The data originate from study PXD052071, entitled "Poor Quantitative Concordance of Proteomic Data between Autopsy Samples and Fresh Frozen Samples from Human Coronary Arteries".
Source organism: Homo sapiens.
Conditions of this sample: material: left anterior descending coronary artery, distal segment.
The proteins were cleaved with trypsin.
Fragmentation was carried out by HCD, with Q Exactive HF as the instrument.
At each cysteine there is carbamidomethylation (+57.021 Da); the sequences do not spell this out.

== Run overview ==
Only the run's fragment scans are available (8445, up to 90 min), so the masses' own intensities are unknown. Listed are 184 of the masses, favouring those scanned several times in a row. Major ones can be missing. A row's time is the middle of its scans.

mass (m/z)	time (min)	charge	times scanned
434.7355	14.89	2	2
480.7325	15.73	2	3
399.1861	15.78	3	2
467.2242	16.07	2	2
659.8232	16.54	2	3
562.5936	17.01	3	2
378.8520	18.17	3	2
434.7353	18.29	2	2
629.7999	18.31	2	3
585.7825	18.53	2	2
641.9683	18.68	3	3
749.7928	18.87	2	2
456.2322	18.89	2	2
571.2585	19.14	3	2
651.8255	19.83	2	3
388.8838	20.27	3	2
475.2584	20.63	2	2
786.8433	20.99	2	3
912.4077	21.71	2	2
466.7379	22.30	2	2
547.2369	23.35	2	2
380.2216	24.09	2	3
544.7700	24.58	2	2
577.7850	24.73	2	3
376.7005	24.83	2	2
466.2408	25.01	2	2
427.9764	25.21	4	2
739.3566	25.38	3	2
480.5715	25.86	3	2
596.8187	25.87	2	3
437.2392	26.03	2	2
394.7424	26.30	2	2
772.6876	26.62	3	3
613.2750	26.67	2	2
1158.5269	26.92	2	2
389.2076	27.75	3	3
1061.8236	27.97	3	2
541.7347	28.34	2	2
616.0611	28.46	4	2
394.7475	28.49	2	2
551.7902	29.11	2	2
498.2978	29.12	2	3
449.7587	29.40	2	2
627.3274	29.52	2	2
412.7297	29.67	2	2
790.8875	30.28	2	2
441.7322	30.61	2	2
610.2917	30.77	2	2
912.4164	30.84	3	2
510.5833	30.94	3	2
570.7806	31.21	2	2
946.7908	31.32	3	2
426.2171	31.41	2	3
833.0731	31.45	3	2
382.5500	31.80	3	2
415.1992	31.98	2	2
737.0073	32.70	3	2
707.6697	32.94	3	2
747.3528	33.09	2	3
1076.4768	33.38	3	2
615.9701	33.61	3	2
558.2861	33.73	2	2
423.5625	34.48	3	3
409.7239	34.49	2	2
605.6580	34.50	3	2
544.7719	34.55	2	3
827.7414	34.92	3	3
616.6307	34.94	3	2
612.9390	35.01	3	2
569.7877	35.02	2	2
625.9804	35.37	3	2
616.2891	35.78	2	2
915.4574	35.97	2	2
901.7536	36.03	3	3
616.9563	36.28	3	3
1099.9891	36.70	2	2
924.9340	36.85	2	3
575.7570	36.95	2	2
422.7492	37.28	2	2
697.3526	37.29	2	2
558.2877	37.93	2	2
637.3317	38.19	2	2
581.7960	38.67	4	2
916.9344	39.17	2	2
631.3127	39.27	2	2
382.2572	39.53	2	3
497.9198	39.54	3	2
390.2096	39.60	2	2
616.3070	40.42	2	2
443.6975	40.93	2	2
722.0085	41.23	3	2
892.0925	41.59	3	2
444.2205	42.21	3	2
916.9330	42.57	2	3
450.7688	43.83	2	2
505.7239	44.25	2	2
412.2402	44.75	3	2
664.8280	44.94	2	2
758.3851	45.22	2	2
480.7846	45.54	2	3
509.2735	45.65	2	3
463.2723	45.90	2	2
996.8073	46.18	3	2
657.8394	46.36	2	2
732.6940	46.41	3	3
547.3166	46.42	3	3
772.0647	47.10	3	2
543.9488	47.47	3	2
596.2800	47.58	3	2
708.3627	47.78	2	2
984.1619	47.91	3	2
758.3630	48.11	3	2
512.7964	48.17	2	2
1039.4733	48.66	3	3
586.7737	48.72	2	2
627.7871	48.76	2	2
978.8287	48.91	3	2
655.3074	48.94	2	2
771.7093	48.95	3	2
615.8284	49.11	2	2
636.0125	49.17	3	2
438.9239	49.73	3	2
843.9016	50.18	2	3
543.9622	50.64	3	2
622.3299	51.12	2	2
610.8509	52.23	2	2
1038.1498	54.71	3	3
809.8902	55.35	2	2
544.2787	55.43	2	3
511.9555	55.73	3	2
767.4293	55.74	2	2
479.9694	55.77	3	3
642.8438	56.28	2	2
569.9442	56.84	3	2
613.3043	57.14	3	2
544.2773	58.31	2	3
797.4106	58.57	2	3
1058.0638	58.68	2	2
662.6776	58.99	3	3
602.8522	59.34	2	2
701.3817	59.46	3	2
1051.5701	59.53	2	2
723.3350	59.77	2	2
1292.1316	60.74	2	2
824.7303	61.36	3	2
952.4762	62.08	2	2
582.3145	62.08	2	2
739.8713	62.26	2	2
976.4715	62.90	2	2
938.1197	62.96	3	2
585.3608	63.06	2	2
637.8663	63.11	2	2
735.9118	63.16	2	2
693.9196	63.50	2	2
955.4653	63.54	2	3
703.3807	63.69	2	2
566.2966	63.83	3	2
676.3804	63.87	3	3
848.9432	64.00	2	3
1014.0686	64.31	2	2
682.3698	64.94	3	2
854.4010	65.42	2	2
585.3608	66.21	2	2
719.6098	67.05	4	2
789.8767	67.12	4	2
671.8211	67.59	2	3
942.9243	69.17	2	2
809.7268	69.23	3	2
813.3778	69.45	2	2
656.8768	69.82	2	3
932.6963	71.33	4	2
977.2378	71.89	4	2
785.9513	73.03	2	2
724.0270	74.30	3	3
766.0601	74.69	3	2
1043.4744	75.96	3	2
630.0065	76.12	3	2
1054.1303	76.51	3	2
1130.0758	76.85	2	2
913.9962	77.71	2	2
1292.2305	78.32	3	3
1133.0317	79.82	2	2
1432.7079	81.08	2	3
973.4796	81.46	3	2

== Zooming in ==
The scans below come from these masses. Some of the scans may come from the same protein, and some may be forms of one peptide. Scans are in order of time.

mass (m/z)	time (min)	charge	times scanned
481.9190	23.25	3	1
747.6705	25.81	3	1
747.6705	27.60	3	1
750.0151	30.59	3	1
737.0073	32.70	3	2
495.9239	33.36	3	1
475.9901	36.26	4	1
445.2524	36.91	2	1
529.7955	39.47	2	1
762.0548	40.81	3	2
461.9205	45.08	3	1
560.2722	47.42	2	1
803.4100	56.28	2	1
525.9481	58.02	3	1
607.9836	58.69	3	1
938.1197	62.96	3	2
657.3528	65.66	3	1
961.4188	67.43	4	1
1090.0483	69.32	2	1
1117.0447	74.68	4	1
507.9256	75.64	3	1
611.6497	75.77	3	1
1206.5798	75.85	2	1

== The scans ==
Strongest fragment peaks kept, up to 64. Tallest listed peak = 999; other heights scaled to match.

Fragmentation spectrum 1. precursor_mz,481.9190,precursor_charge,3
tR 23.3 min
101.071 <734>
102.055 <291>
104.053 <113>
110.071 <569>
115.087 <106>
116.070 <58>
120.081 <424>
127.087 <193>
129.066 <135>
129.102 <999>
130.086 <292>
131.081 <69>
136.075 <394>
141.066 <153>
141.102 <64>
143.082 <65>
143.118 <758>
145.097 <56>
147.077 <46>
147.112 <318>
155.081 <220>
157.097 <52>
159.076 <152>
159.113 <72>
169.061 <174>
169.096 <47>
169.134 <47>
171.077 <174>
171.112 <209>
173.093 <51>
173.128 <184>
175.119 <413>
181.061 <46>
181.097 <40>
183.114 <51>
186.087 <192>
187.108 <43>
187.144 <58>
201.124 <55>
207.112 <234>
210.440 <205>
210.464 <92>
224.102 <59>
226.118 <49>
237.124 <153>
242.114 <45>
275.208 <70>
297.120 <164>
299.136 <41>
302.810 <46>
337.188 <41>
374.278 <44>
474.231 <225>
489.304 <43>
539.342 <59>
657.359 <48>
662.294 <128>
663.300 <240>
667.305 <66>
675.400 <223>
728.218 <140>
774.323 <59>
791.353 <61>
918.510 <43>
Identified fragments: {"147.112": "y(1)+ +K", "275.208": "y(2)+ +K", "374.278": "y(3)+ +V", "489.304": "y(4)+ +D", "675.400": "y(6)+ +SV", "918.510": "y(9)+ +GSV", "129.102": "y(1)-H2O+", "130.086": "y(1)-NH3+", "169.061": "b(2)-H2O+", "297.120": "b(3)-H2O+", "102.055": "a(1)+", "159.076": "a(2)+", "101.071": "immonium Q"}
Best match: EGQGGPGSVSVDVKK
Conf.: 0.90
Also possible: -
Protein: Synemin (SYNM, O15061)

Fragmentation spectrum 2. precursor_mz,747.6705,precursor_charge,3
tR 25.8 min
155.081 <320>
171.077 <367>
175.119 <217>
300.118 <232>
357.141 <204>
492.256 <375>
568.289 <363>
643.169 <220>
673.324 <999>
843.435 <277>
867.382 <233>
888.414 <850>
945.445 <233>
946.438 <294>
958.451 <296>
Identified fragments: {"175.119": "y(1)+ +R", "492.256": "y(4)+ +P(ox)GF", "888.414": "y(8)+", "945.445": "y(9)+ +G", "568.289": "b(6)+", "867.382": "b(9)+ +P(ox)GE", "155.081": "int(GP)", "171.077": "int(GP(ox))", "300.118": "int(P(ox)GE)", "357.141": "int(GEP(ox)G)"}
Best match: RGP(ox)P(ox)GAP(ox)GEM(ox)GPQGPP(ox)GEP(ox)GFR
Conf.: 0.25
Also possible: RGP(ox)P(ox)GAP(ox)GEMGP(ox)QGPP(ox)GEP(ox)GFR, probability 0.10
Protein: Collagen alpha-2(IV) chain (COL4A2, P08572), if the peptide is right

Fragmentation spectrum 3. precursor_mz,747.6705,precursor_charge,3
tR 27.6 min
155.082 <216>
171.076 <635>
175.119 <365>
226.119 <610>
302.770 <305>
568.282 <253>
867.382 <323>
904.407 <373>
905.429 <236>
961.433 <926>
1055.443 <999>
Identified fragments: {"175.119": "y(1)+ +R", "904.407": "y(8)+", "961.433": "y(9)+ +G", "568.282": "b(6)+", "867.382": "b(9)+ +P(ox)GE", "1055.443": "b(11)+ +MG", "155.082": "int(GP)", "171.076": "int(GP(ox))", "226.119": "int(PQ)"}
Best match: RGP(ox)P(ox)GAP(ox)GEMGPQGP(ox)P(ox)GEP(ox)GFR
Conf.: 0.40
Also possible: -
Protein: Collagen alpha-2(IV) chain (COL4A2, P08572), if the peptide is right

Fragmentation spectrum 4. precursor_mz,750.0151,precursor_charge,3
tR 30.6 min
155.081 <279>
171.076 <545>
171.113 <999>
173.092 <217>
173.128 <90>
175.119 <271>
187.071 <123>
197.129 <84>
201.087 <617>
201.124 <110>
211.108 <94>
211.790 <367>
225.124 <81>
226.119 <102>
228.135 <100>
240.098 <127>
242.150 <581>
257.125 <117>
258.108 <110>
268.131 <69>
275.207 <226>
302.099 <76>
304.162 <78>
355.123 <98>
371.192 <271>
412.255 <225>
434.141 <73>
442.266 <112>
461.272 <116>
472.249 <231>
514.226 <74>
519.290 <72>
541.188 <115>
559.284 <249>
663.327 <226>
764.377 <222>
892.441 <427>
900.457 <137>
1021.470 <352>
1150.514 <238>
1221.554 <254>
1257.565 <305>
Identified fragments: {"275.207": "y(2)+ +KK", "461.272": "y(4)+ +GE", "663.327": "y(6)+ +SD", "764.377": "y(7)+ +T", "892.441": "y(9)+ +GA", "1021.470": "y(10)+ +E", "1150.514": "y(11)+ +E", "1221.554": "y(12)+ +A", "171.113": "b(2)+ +GL", "242.150": "b(3)+ +A", "371.192": "b(4)+ +E", "155.081": "int(AT-H2O)", "173.092": "int(AT)", "187.071": "int(GE)", "201.087": "int(AE)", "228.135": "int(VQ)", "240.098": "int(GEA-H2O)", "257.125": "int(QQ)", "258.108": "int(GEA)", "302.099": "int(DGE)"}
Best match: GLAEVQQDGEAEEGATSDGEKK
Conf.: 0.99
Also possible: -
Protein: A-kinase anchor protein 12 (AKAP12, Q02952)

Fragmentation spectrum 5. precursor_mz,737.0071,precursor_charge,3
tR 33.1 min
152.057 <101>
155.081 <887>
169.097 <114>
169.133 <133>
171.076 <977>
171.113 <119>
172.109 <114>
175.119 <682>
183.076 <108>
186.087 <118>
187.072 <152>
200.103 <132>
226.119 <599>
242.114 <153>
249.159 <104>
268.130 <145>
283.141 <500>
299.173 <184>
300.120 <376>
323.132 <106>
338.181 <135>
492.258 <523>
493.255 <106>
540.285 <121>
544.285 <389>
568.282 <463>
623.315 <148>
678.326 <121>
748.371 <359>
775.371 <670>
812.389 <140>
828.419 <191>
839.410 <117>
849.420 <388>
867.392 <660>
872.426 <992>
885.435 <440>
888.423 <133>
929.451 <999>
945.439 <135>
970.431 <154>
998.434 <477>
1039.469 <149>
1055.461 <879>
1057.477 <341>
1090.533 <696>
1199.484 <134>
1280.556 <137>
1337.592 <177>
Identified fragments: {"175.119": "y(1)+ +R", "492.258": "y(4)+ +P(ox)GF", "678.326": "y(6)+ +GE", "775.371": "y(7)+ +P", "872.426": "y(8)+ +P", "929.451": "y(9)+ +G", "568.282": "b(6)+", "867.392": "b(9)+ +P(ox)GE", "998.434": "b(10)+ +M", "1055.461": "b(11)+ +G", "1280.556": "b(13)+ +PQ", "1337.592": "b(14)+ +G", "540.285": "a(6)+", "155.081": "int(GP)", "171.076": "int(GP(ox))", "186.087": "int(QG)", "187.072": "int(GE)", "226.119": "int(PQ)", "242.114": "int(P(ox)GA)", "283.141": "int(GPQ)", "300.120": "int(P(ox)GE)"}
Best match: RGP(ox)P(ox)GAP(ox)GEMGPQGPPGEP(ox)GFR
Conf.: 0.35
Also possible: -
Protein: Collagen alpha-2(IV) chain (COL4A2, P08572), if the peptide is right

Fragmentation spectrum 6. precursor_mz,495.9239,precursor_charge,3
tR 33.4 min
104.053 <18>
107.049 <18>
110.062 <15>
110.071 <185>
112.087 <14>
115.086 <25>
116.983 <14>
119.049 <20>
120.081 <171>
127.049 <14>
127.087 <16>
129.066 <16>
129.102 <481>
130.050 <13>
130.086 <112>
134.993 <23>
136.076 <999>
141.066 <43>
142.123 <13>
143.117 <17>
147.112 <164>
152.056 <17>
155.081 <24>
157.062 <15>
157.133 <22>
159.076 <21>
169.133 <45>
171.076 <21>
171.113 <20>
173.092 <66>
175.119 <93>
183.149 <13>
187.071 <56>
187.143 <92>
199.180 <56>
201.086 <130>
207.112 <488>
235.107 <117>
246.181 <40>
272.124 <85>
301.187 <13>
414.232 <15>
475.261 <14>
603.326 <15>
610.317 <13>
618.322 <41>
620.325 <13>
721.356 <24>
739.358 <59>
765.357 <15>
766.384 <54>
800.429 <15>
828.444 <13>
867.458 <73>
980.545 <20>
Identified fragments: {"147.112": "y(1)+ +K", "246.181": "y(2)+ +V", "610.317": "y(5)+ +NSY", "739.358": "y(6)+ +E", "867.458": "y(7)+ +K", "980.545": "y(8)+ +L", "235.107": "b(2)+ +AY", "129.102": "y(1)-H2O+", "130.086": "y(1)-NH3+", "721.356": "y(6)-H2O+", "207.112": "a(2)+", "173.092": "int(AE-CO)", "201.086": "int(AE)", "272.124": "int(AEA)", "136.076": "immonium Y"}
Best match: AYAEALKENSYVK
Conf.: 0.99
Also possible: -
Protein: Tropomodulin-1 (TMOD1, P28289)

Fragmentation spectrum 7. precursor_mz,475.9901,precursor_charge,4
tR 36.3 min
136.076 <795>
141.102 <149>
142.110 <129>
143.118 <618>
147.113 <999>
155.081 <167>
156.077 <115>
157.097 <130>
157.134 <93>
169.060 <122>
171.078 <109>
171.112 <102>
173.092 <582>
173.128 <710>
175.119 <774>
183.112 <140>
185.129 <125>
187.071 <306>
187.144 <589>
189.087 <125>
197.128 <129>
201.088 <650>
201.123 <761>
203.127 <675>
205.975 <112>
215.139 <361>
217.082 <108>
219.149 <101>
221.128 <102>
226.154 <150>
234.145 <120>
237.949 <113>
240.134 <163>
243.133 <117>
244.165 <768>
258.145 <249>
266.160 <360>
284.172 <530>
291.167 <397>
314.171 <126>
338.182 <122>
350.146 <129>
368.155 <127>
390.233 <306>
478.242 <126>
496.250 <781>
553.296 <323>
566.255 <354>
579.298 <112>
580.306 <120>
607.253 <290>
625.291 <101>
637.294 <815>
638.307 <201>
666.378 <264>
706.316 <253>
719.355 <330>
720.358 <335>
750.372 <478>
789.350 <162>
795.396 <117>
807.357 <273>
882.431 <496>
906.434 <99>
Identified fragments: {"147.113": "y(1)+ +K", "284.172": "y(2)+ +H", "496.250": "y(4)+ +PD", "625.291": "y(5)+ +E", "795.396": "y(7)+ +GL", "882.431": "y(8)+ +S", "197.128": "b(2)+ +VP", "706.316": "b(7)+", "906.434": "b(9)+ +VT", "266.160": "y(2)-H2O+", "478.242": "y(4)-H2O+", "720.358": "y(6)-H2O+", "226.154": "a(3)+", "240.134": "int(GVT-H2O)", "258.145": "int(GVT)", "350.146": "int(PDH)"}
Best match: VPGHEEGVTISGLEPDHK
Conf.: 0.98
Also possible: -
Protein: Tenascin-X (TNXB, P22105)

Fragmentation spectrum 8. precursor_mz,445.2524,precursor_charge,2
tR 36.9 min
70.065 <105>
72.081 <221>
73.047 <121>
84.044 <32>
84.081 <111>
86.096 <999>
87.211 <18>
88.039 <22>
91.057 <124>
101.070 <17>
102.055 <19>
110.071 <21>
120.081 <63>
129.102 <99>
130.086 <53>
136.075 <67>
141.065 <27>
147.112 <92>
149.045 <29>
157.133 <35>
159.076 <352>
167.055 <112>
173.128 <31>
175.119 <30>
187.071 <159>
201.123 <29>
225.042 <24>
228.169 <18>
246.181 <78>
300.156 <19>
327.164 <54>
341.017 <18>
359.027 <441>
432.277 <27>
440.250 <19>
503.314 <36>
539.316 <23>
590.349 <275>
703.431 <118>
Identified fragments: {"147.112": "y(1)+ +K", "246.181": "y(2)+ +V", "432.277": "y(4)+ +SV", "503.314": "y(5)+ +A", "590.349": "y(6)+ +S", "703.431": "y(7)+ +L", "187.071": "b(2)+ +DA", "300.156": "b(3)+ +L", "129.102": "y(1)-H2O+", "130.086": "y(1)-NH3+", "228.169": "y(2)-H2O+", "88.039": "a(1)+", "159.076": "a(2)+", "173.128": "int(LS-CO)", "201.123": "int(LS)", "72.081": "immonium V", "84.081": "immonium K-NH3", "86.096": "immonium L/I"}
Best match: DALSASVVK
Conf.: 0.99
Also possible: -
Protein: Secreted phosphoprotein 24 (SPP2, Q13103)

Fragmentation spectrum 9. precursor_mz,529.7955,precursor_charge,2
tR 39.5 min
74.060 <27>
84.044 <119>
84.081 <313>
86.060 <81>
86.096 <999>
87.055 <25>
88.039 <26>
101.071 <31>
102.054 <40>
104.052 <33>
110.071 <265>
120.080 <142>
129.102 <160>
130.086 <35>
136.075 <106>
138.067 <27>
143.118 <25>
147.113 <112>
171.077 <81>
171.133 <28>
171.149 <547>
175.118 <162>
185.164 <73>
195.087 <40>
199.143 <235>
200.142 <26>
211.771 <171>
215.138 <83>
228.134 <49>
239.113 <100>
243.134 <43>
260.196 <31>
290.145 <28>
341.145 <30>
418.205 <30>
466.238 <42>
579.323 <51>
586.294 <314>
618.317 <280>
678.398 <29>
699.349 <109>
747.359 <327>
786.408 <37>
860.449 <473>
Identified fragments: {"175.118": "y(1)+ +R", "290.145": "y(2)+ +D", "418.205": "y(3)+ +Q", "618.317": "y(5)+ +SL", "747.359": "y(6)+ +E", "860.449": "y(7)+ +I", "199.143": "b(2)+ +VV", "171.149": "a(2)+", "215.138": "int(IE-CO)", "243.134": "int(IE)", "84.044": "immonium E-H2O", "86.096": "immonium L/I", "88.039": "immonium D", "101.071": "immonium Q", "102.054": "immonium E"}
Best match: VVIESLQDR
Conf.: 0.99
Also possible: -
Protein: Collagen alpha-1(XIV) chain (COL14A1, Q05707)

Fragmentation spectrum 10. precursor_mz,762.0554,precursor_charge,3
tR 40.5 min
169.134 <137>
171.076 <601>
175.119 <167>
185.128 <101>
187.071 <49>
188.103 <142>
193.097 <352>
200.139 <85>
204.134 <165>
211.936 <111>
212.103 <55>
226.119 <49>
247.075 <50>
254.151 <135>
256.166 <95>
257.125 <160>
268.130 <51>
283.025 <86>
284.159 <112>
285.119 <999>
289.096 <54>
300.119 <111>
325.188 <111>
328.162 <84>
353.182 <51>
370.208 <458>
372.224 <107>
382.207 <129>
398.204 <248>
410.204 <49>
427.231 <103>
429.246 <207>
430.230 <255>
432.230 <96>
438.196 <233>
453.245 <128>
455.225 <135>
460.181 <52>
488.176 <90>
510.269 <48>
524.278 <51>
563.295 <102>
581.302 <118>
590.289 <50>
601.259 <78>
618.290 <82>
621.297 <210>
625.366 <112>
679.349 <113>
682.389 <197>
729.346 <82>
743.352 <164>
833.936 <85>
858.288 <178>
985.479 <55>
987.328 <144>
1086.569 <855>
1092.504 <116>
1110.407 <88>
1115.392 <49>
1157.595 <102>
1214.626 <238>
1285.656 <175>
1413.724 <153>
Identified fragments: {"175.119": "y(1)+ +R", "985.479": "y(8)+", "398.204": "b(4)-H2O+", "200.139": "a(2)+"}
Best match: LNSTFVTEFLFEGFSSFRR
Conf.: 0.60
Also possible: -
Protein: Olfactory receptor 10J3 (OR10J3, Q5JRS4), if the peptide is right

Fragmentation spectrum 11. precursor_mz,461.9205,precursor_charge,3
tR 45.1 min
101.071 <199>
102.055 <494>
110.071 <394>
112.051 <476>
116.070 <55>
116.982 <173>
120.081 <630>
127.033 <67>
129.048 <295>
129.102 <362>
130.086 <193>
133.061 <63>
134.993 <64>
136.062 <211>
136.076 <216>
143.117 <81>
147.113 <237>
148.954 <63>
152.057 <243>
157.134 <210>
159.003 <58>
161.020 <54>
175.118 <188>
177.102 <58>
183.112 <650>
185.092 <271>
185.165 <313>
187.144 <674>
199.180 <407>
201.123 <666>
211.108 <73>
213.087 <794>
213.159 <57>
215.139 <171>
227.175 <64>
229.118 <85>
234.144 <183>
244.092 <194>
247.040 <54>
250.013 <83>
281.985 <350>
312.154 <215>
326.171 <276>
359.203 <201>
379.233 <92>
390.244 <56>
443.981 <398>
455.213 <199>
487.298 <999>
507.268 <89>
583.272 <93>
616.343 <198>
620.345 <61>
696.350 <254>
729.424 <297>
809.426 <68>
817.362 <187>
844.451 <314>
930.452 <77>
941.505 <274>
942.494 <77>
Identified fragments: {"147.113": "y(1)+ +K", "390.244": "y(3)+ +SR", "487.298": "y(4)+ +P", "616.343": "y(5)+ +E", "729.424": "y(6)+ +L", "844.451": "y(7)+ +D", "941.505": "y(8)+ +P", "229.118": "b(2)+ +EV", "129.102": "y(1)-H2O+", "130.086": "y(1)-NH3+", "211.108": "b(2)-H2O+", "312.154": "b(3)-H2O+", "102.055": "a(1)+", "201.123": "a(2)+", "326.171": "int(IPD)", "455.213": "int(PDLE)"}
Best match: EVTIPDLEPSRK
Conf.: 0.99
Also possible: -
Protein: Tenascin-X (TNXB, P22105)

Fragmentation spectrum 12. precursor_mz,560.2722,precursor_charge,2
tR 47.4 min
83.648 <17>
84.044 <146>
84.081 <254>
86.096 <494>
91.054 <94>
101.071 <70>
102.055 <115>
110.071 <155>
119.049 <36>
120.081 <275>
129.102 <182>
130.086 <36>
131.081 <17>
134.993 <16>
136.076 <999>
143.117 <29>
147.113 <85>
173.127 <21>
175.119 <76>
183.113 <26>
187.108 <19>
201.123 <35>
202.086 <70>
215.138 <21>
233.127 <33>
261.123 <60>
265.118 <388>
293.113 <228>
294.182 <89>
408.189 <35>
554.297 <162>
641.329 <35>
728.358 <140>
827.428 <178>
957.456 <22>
Identified fragments: {"147.113": "y(1)+ +K", "294.182": "y(2)+ +F", "554.297": "y(4)+ +PY", "641.329": "y(5)+ +S", "728.358": "y(6)+ +S", "827.428": "y(7)+ +V", "293.113": "b(2)+ +YE", "129.102": "y(1)-H2O+", "130.086": "y(1)-NH3+", "265.118": "a(2)+", "187.108": "int(VS)", "233.127": "int(PY-CO)", "261.123": "int(PY)", "408.189": "int(PYF)", "84.044": "immonium E-H2O", "84.081": "immonium K-NH3", "102.055": "immonium E", "120.081": "immonium F", "136.076": "immonium Y"}
Best match: YEVSSPYFK
Conf.: 0.99
Also possible: -
Protein: Cadherin-13 (CDH13, P55290)

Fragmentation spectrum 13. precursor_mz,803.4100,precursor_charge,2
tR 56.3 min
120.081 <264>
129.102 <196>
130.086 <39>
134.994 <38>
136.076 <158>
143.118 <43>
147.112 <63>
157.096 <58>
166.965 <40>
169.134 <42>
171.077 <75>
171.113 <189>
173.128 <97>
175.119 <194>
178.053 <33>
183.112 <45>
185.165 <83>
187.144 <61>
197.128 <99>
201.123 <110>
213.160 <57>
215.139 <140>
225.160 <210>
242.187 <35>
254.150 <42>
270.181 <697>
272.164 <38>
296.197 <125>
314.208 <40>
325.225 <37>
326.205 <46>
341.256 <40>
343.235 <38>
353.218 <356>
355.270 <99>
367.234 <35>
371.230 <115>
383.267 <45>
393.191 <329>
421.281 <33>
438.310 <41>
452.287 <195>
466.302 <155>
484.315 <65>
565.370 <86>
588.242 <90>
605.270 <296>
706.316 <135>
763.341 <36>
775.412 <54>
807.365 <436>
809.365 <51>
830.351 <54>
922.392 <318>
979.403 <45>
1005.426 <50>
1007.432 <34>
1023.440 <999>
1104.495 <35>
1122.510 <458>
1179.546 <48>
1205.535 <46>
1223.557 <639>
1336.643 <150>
Identified fragments: {"175.119": "y(1)+ +R", "393.191": "y(3)+ +SM", "605.270": "y(5)+ +PD", "706.316": "y(6)+ +T", "807.365": "y(7)+ +T", "922.392": "y(8)+ +D", "1023.440": "y(9)+ +T", "1122.510": "y(10)+ +V", "1223.557": "y(11)+ +T", "1336.643": "y(12)+ +L", "171.113": "b(2)+ +LG", "270.181": "b(3)+ +V", "383.267": "b(4)+ +L", "484.315": "b(5)+ +T", "588.242": "y(5)-NH3+", "1005.426": "y(9)-H2O+", "1104.495": "y(10)-H2O+", "1205.535": "y(11)-H2O+", "466.302": "b(5)-H2O+", "565.370": "b(6)-H2O+", "143.118": "a(2)+", "242.187": "a(3)+", "355.270": "a(4)+", "129.102": "int(GV-CO)", "157.096": "int(GV)", "173.128": "int(TV-CO)", "183.112": "int(TV-H2O)", "185.165": "int(VL-CO)", "187.144": "int(LT-CO)", "197.128": "int(LT-H2O)", "201.123": "int(TV)", "213.160": "int(VL)", "215.139": "int(LT)", "296.197": "int(VLT-H2O)", "314.208": "int(VLT)", "371.230": "int(GVLT)"}
Best match: LGVLTVTDTTPDSMR
Conf.: 0.99
Also possible: -
Protein: Tenascin-X (TNXB, P22105) (or a close relative)

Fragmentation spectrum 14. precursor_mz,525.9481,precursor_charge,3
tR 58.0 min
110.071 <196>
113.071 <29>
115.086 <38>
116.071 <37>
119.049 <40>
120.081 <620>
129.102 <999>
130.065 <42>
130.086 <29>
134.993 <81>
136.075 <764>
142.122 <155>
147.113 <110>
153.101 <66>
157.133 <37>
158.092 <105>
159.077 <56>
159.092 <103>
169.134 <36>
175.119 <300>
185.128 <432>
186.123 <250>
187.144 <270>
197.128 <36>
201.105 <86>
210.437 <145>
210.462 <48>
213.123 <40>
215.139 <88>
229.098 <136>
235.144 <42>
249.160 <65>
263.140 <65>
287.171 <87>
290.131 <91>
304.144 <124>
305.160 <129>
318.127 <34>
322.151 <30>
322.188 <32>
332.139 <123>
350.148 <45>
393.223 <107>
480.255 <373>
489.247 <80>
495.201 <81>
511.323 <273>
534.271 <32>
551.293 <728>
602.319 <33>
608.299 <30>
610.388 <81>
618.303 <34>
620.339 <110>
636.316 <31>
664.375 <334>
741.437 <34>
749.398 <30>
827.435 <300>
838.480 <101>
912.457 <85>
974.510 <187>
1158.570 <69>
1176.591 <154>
Identified fragments: {"175.119": "y(1)+ +R", "322.188": "y(2)+ +F", "393.223": "y(3)+ +A", "480.255": "y(4)+ +S", "551.293": "y(5)+ +A", "664.375": "y(6)+ +I", "827.435": "y(7)+ +Y", "974.510": "y(8)+ +F", "1176.591": "y(9)+ +W(ox)", "215.139": "b(2)+ +IT", "749.398": "b(6)+", "912.457": "b(7)+ +Y", "158.092": "y(1)-NH3+", "305.160": "y(2)-NH3+", "534.271": "y(5)-NH3+", "1158.570": "y(9)-H2O+", "197.128": "b(2)-H2O+", "187.144": "a(2)+", "157.133": "int(IA-CO)", "159.077": "int(TG)", "185.128": "int(IA)", "186.123": "int(GK)", "287.171": "int(TGK)", "322.151": "int(W(ox)F-CO)", "350.148": "int(W(ox)F)", "489.247": "int(TGKW(ox))", "120.081": "immonium F", "136.075": "immonium Y", "159.092": "immonium W"}
Best match: ITGKW(ox)FYIASAFR
Conf.: 0.90
Also possible: -
Protein: Alpha-1-acid glycoprotein 1 (ORM1, P02763) (or a close relative)

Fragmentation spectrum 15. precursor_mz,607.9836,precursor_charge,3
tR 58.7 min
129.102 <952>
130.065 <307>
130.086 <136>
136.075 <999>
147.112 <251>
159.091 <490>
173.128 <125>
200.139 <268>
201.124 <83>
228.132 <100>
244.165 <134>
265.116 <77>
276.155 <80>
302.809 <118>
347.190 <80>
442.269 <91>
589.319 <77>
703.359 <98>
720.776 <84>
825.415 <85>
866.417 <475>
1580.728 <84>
Identified fragments: {"147.112": "y(1)+ +K", "276.155": "y(2)+ +E", "347.190": "y(3)+ +A", "589.319": "y(5)+ +LE", "703.359": "y(6)+ +N", "866.417": "y(7)+ +Y", "200.139": "b(2)+ +AK", "442.269": "b(4)+ +EL", "129.102": "y(1)-H2O+", "130.086": "y(1)-NH3+", "825.415": "b(7)-H2O+", "173.128": "int(SI-CO)", "201.124": "int(SI)", "228.132": "int(NL)", "136.075": "immonium Y", "159.091": "immonium W"}
Best match: AKELWQSIYNLEAEK
Conf.: 0.99
Also possible: -
Protein: Troponin T, cardiac muscle (TNNT2, P45379)

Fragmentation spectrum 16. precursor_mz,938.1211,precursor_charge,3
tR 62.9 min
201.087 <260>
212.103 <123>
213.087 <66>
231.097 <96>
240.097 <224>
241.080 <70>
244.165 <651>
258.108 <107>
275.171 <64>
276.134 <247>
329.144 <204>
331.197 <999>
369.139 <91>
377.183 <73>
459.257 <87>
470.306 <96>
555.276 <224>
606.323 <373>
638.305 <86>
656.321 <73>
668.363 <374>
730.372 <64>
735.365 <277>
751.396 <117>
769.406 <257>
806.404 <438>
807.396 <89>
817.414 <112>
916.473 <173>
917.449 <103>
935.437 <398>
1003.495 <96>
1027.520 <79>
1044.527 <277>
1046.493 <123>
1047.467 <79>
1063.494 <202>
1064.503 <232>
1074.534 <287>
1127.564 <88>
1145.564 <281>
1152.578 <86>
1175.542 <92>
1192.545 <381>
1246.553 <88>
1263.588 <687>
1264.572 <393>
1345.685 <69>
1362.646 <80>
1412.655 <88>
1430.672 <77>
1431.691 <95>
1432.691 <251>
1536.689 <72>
Identified fragments: {"244.165": "y(2)+ +PK", "331.197": "y(3)+ +S", "459.257": "y(4)+ +Q", "606.323": "y(5)+ +F", "735.365": "y(6)+ +E", "806.404": "y(7)+ +A", "935.437": "y(8)+ +E", "1063.494": "y(9)+ +Q", "1192.545": "y(10)+ +E", "1263.588": "y(11)+ +A", "1362.646": "y(12)+ +V", "1536.689": "y(14)+ +SS", "555.276": "b(5)+", "668.363": "b(6)+ +I", "769.406": "b(7)+ +T", "916.473": "b(8)+ +F", "1044.527": "b(9)+ +Q", "1145.564": "b(10)+ +T", "917.449": "y(8)-H2O+", "1046.493": "y(9)-NH3+", "1246.553": "y(11)-NH3+", "751.396": "b(7)-H2O+", "1027.520": "b(9)-NH3+", "1127.564": "b(10)-H2O+", "1430.672": "b(13)-H2O+", "201.087": "int(AE)", "213.087": "int(TE-H2O)", "231.097": "int(TE)", "240.097": "int(EQ-H2O)", "258.108": "int(EQ)", "276.134": "int(FQ)", "329.144": "int(AEQ)", "377.183": "int(TFQ)", "656.321": "int(PTQN(deam)IT)", "1064.503": "y(9)+ 13C"}
Best match: LPTQN(deam)ITFQTESSVAEQEAEFQSPK picked at isotope +2
Conf.: 0.70
Also possible: LPTQ(deam)NITFQTESSVAEQEAEFQSPK picked at isotope +2, probability 0.20
Protein: Inter-alpha-trypsin inhibitor heavy chain H4 (ITIH4, Q14624)

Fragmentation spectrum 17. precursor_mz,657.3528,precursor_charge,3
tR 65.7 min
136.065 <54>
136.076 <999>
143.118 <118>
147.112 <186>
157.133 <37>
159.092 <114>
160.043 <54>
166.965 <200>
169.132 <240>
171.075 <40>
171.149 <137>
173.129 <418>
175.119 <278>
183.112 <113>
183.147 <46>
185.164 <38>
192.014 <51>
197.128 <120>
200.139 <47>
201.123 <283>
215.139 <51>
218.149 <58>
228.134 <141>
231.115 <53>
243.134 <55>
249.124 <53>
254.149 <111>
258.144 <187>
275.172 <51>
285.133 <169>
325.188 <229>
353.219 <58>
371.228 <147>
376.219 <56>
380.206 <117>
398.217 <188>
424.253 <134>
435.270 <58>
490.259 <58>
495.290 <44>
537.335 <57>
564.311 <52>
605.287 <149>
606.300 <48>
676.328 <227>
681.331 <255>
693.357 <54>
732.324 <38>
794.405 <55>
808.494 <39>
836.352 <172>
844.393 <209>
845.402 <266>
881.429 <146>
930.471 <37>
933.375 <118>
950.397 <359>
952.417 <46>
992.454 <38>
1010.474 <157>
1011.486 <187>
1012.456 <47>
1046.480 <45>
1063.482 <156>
Identified fragments: {"147.112": "y(1)+ +K", "218.149": "y(2)+ +A", "275.172": "y(3)+ +G", "376.219": "y(4)+ +T", "490.259": "y(5)+ +N", "605.287": "y(6)+ +D", "676.328": "y(7)+ +A", "836.352": "y(8)+ +C", "950.397": "y(9)+ +N", "1063.482": "y(10)+ +I", "201.123": "b(2)+ +IS", "371.228": "b(4)+ +LG", "808.494": "b(9)+", "200.139": "y(2)-H2O+", "258.144": "y(3)-NH3+", "933.375": "y(9)-NH3+", "183.112": "b(2)-H2O+", "353.219": "b(4)-H2O+", "173.129": "a(2)+", "228.134": "int(VGA)", "254.149": "int(PVG)", "325.188": "int(PVGA)", "424.253": "int(PVGAV)", "537.335": "int(PVGAVI)"}
Best match: ISLGLPVGAVINCADNTGAK
Conf.: 0.99
Also possible: -
Protein: Large ribosomal subunit protein uL14 (RPL23, P62829)

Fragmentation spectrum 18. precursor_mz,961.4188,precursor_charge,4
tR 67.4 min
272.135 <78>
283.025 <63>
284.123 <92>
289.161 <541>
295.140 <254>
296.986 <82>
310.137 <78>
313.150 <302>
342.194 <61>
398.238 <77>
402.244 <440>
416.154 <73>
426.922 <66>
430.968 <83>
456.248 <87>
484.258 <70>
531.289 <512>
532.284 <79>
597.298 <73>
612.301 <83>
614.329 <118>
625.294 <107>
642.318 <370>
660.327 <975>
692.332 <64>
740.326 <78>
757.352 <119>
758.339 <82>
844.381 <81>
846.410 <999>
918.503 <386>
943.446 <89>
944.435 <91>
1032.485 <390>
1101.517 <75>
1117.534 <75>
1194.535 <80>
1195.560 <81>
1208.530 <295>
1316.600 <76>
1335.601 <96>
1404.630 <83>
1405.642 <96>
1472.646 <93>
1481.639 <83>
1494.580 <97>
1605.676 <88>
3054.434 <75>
Identified fragments: {"289.161": "y(2)+ +NR", "402.244": "y(3)+ +I", "531.289": "y(4)+ +E", "660.327": "y(5)+ +E", "846.410": "y(6)+ +W", "1032.485": "y(7)+ +W", "272.135": "y(2)-NH3+", "642.318": "y(5)-H2O+", "284.123": "int(GEP)", "295.140": "int(PQS-H2O)", "313.150": "int(PQS)", "612.301": "int(PQSLGE)"}
Best match: EGSDRQWNYACM(ox)PTPQSLGEPTECWWEEINR
Conf.: 0.60
Also possible: -
Protein: Dermatopontin (DPT, Q07507), if the peptide is right

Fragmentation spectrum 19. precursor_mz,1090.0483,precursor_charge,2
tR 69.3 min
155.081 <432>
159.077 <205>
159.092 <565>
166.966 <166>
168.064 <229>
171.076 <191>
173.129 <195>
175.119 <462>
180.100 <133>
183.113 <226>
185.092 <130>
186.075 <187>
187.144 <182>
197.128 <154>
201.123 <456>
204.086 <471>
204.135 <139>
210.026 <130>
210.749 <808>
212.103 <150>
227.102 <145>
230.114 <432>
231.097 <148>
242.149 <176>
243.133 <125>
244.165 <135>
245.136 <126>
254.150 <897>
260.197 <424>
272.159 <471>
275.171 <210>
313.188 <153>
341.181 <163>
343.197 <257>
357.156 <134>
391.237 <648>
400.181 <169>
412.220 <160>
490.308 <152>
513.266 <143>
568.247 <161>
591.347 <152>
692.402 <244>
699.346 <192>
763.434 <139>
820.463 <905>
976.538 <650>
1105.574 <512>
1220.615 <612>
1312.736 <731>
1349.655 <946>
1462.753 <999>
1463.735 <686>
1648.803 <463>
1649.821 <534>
Identified fragments: {"260.197": "y(2)+ +LK", "391.237": "y(3)+ +M", "490.308": "y(4)+ +V", "591.347": "y(5)+ +T", "692.402": "y(6)+ +T", "763.434": "y(7)+ +A", "820.463": "y(8)+ +G", "976.538": "y(10)+ +GV", "1105.574": "y(11)+ +E", "1220.615": "y(12)+ +D", "1349.655": "y(13)+ +E", "1462.753": "y(14)+ +L", "1648.803": "y(15)+ +W", "201.123": "b(2)+ +LS", "272.159": "b(3)+ +A", "343.197": "b(4)+ +A", "183.113": "b(2)-H2O+", "254.150": "b(3)-H2O+", "412.220": "b(5)-H2O+", "513.266": "b(6)-H2O+", "699.346": "b(7)-H2O+", "173.129": "a(2)+", "244.165": "a(3)+", "159.077": "int(SA)", "212.103": "int(SAA-H2O)", "230.114": "int(SAA)", "243.133": "int(LE)", "159.092": "immonium W"}
Best match: LSAASTWLEDEGVGATTVMLK
Conf.: 0.99
Also possible: -
Protein: Hypoxia up-regulated protein 1 (HYOU1, Q9Y4L1)

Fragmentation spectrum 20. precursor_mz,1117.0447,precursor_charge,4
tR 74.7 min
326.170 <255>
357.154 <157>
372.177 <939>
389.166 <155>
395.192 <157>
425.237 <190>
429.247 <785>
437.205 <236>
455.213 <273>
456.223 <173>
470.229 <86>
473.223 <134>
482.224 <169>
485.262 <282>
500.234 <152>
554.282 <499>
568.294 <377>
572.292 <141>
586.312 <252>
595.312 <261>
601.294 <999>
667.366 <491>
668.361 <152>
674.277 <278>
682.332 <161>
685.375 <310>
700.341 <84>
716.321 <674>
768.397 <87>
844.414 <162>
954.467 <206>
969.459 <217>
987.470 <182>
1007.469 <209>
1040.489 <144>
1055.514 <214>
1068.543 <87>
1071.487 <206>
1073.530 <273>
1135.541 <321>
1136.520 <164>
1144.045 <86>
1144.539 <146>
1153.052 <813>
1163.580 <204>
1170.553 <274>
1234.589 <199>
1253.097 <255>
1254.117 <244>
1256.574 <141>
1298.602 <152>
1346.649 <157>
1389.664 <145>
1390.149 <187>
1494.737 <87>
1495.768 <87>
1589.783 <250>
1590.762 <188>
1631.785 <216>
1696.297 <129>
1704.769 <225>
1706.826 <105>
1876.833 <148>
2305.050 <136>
Identified fragments: {"429.247": "y(4)+", "601.294": "y(6)+ +GD", "716.321": "y(7)+ +N(deam)", "844.414": "y(8)+ +K", "1007.469": "y(9)+ +Y", "1135.541": "y(10)+ +Q", "1234.589": "y(11)+ +V", "1494.737": "y(13)+ +FL", "2305.050": "y(20)+", "1153.052": "y(20)++", "1253.097": "y(22)++ +TV", "1389.664": "y(24)++ +SW", "1589.783": "y(28)++", "372.177": "b(3)+ +LEE", "485.262": "b(4)+ +L", "586.312": "b(5)+ +T", "685.375": "b(6)+ +V", "1073.530": "b(10)+", "1144.045": "y(20)-H2O++", "1144.539": "y(20)-NH3++", "568.294": "b(5)-H2O+", "667.366": "b(6)-H2O+", "954.467": "b(9)-H2O+", "1055.514": "b(10)-H2O+", "326.170": "int(VPE)", "389.166": "int(TDAT)", "473.223": "int(EELT)", "500.234": "int(PDSLS)", "674.277": "int(PEGQFD)"}
Best match: LEELTVTDATPDSLSLSWTVPEGQFDHFLVQYKN(deam)GDGQPK picked at isotope +2
Conf.: 0.90
Also possible: -
Protein: Tenascin-X (TNXB, P22105)

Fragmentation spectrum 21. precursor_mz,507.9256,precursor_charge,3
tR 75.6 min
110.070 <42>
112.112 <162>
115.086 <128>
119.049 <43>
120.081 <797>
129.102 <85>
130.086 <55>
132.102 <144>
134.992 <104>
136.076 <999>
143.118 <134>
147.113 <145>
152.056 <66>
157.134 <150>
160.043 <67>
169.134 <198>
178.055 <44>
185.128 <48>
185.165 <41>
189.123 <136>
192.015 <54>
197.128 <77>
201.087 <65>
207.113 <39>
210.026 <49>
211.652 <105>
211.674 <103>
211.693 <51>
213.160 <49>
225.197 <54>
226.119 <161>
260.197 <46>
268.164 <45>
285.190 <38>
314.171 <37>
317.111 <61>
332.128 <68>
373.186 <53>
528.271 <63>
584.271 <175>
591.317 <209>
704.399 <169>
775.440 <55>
Identified fragments: {"147.113": "y(1)+ +K", "260.197": "y(2)+ +L", "591.317": "y(5)+ +AEM", "704.399": "y(6)+ +L", "775.440": "y(7)+ +A", "317.111": "b(3)+ +SND", "584.271": "b(6)+ +PVA", "129.102": "y(1)-H2O+", "130.086": "y(1)-NH3+", "268.164": "int(PVA)", "314.171": "int(LAE)", "332.128": "int(AEM)", "136.076": "immonium Y"}
Best match: SNDPVAYALAEMLK
Conf.: 0.99
Also possible: -
Protein: Tropomodulin-1 (TMOD1, P28289)

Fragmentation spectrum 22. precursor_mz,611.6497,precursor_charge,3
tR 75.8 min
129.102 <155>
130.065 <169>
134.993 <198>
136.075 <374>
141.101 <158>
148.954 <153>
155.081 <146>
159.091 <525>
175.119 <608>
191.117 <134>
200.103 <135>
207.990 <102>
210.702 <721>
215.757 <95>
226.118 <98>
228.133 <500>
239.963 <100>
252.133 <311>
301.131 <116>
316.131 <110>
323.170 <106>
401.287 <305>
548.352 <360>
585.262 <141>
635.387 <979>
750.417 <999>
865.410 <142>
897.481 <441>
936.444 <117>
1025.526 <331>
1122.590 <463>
Identified fragments: {"175.119": "y(1)+ +R", "401.287": "y(3)+ +LL", "548.352": "y(4)+ +F", "635.387": "y(5)+ +S", "750.417": "y(6)+ +D", "897.481": "y(7)+ +F", "1025.526": "y(9)+ +GA", "1122.590": "y(10)+ +P", "228.133": "b(2)+ +LN", "865.410": "b(8)+", "936.444": "b(9)+ +A", "155.081": "int(PG)", "226.118": "int(PGA)", "252.133": "int(PPG)", "301.131": "int(NW)", "316.131": "int(WE)", "323.170": "int(APPG)", "585.262": "int(PPGAFD)", "159.091": "immonium W"}
Best match: LNWEAPPGAFDSFLLR
Conf.: 0.99
Also possible: -
Protein: Tenascin-X (TNXB, P22105) (or a close relative)

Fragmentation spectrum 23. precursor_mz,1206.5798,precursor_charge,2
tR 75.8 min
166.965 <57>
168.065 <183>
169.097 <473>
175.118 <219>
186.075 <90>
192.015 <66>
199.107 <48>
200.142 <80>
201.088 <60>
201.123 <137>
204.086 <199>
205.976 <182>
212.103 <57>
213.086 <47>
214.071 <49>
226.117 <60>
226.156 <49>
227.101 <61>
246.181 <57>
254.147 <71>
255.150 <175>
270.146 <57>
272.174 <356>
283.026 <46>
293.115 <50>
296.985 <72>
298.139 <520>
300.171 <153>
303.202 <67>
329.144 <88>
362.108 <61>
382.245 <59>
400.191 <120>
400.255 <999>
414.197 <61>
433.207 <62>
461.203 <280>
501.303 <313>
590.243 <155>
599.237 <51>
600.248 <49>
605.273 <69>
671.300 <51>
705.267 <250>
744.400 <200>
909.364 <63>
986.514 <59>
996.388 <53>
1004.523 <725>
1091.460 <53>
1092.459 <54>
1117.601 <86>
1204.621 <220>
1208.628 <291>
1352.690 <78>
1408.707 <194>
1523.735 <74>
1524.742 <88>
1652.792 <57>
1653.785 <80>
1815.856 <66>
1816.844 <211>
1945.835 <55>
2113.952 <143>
Identified fragments: {"246.181": "y(2)+ +VK", "303.202": "y(3)+ +G", "400.255": "y(4)+ +P", "501.303": "y(5)+ +T", "744.400": "y(7)+ +GW", "1004.523": "y(9)+ +PY", "1117.601": "y(10)+ +L", "1204.621": "y(11)+ +S", "1523.735": "y(14)+ +DGF", "1652.792": "y(15)+ +E", "1815.856": "y(16)+ +Y", "300.171": "b(2)+ +WL", "382.245": "y(4)-H2O+", "986.514": "y(9)-H2O+", "272.174": "a(2)+", "254.147": "int(PGV)", "298.139": "int(PAE)", "461.203": "int(PAEY)", "590.243": "int(PAEYE)", "605.273": "int(PYGWT)", "705.267": "int(PAEYED)", "1524.742": "y(14)+ 13C", "1653.785": "y(15)+ 13C"}
Best match: WLPAEYEDGFSLPYGWTPGVK
Conf.: 0.99
Also possible: -
Protein: Myeloperoxidase (MPO, P05164)

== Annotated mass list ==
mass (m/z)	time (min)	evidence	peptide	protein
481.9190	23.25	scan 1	EGQGGPGSVSVDVKK	SYNM
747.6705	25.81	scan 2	RGP(ox)P(ox)GAP(ox)GEM(ox)GPQGPP(ox)GEP(ox)GFR (only a guess)	COL4A2, if the peptide is right
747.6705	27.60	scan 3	RGP(ox)P(ox)GAP(ox)GEMGPQGP(ox)P(ox)GEP(ox)GFR (only a guess)	COL4A2, if the peptide is right
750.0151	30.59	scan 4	GLAEVQQDGEAEEGATSDGEKK	AKAP12
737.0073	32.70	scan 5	RGP(ox)P(ox)GAP(ox)GEMGPQGPPGEP(ox)GFR (only a guess)	COL4A2, if the peptide is right
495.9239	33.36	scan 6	AYAEALKENSYVK	TMOD1
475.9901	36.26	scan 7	VPGHEEGVTISGLEPDHK	TNXB
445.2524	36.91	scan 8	DALSASVVK	SPP2
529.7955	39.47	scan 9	VVIESLQDR	COL14A1
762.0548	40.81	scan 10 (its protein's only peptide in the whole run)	LNSTFVTEFLFEGFSSFRR (uncertain)	OR10J3, if the peptide is right (rests on one peptide)
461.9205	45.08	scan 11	EVTIPDLEPSRK	TNXB
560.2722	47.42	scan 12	YEVSSPYFK	CDH13
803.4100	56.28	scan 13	LGVLTVTDTTPDSMR	TNXB (or a close relative)
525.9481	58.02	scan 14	ITGKW(ox)FYIASAFR	ORM1 (or a close relative)
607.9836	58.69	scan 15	AKELWQSIYNLEAEK	TNNT2
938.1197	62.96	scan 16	LPTQN(deam)ITFQTESSVAEQEAEFQSPK picked at isotope +2 (uncertain)	ITIH4
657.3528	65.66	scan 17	ISLGLPVGAVINCADNTGAK	RPL23
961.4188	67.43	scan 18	EGSDRQWNYACM(ox)PTPQSLGEPTECWWEEINR (uncertain)	DPT, if the peptide is right
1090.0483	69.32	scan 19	LSAASTWLEDEGVGATTVMLK	HYOU1
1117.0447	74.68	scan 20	LEELTVTDATPDSLSLSWTVPEGQFDHFLVQYKN(deam)GDGQPK picked at isotope +2	TNXB
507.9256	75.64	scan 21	SNDPVAYALAEMLK	TMOD1
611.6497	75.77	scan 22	LNWEAPPGAFDSFLLR	TNXB (or a close relative)
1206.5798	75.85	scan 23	WLPAEYEDGFSLPYGWTPGVK	MPO

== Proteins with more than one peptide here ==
- Scans 6 and 21: 2 peptides of Tropomodulin-1 (TMOD1, P28289). These scans cover residues 215-227 and 236-249 of its 359 residues.
- Scans 7, 11, 13, 20 and 22: 5 peptides of Tenascin-X (TNXB, P22105). These scans cover residues 1629-1640, 2033-2050, 2306-2345, 3559-3573 and 3673-3688 of its 4244 residues. 2 of the peptides could also come from a close relative.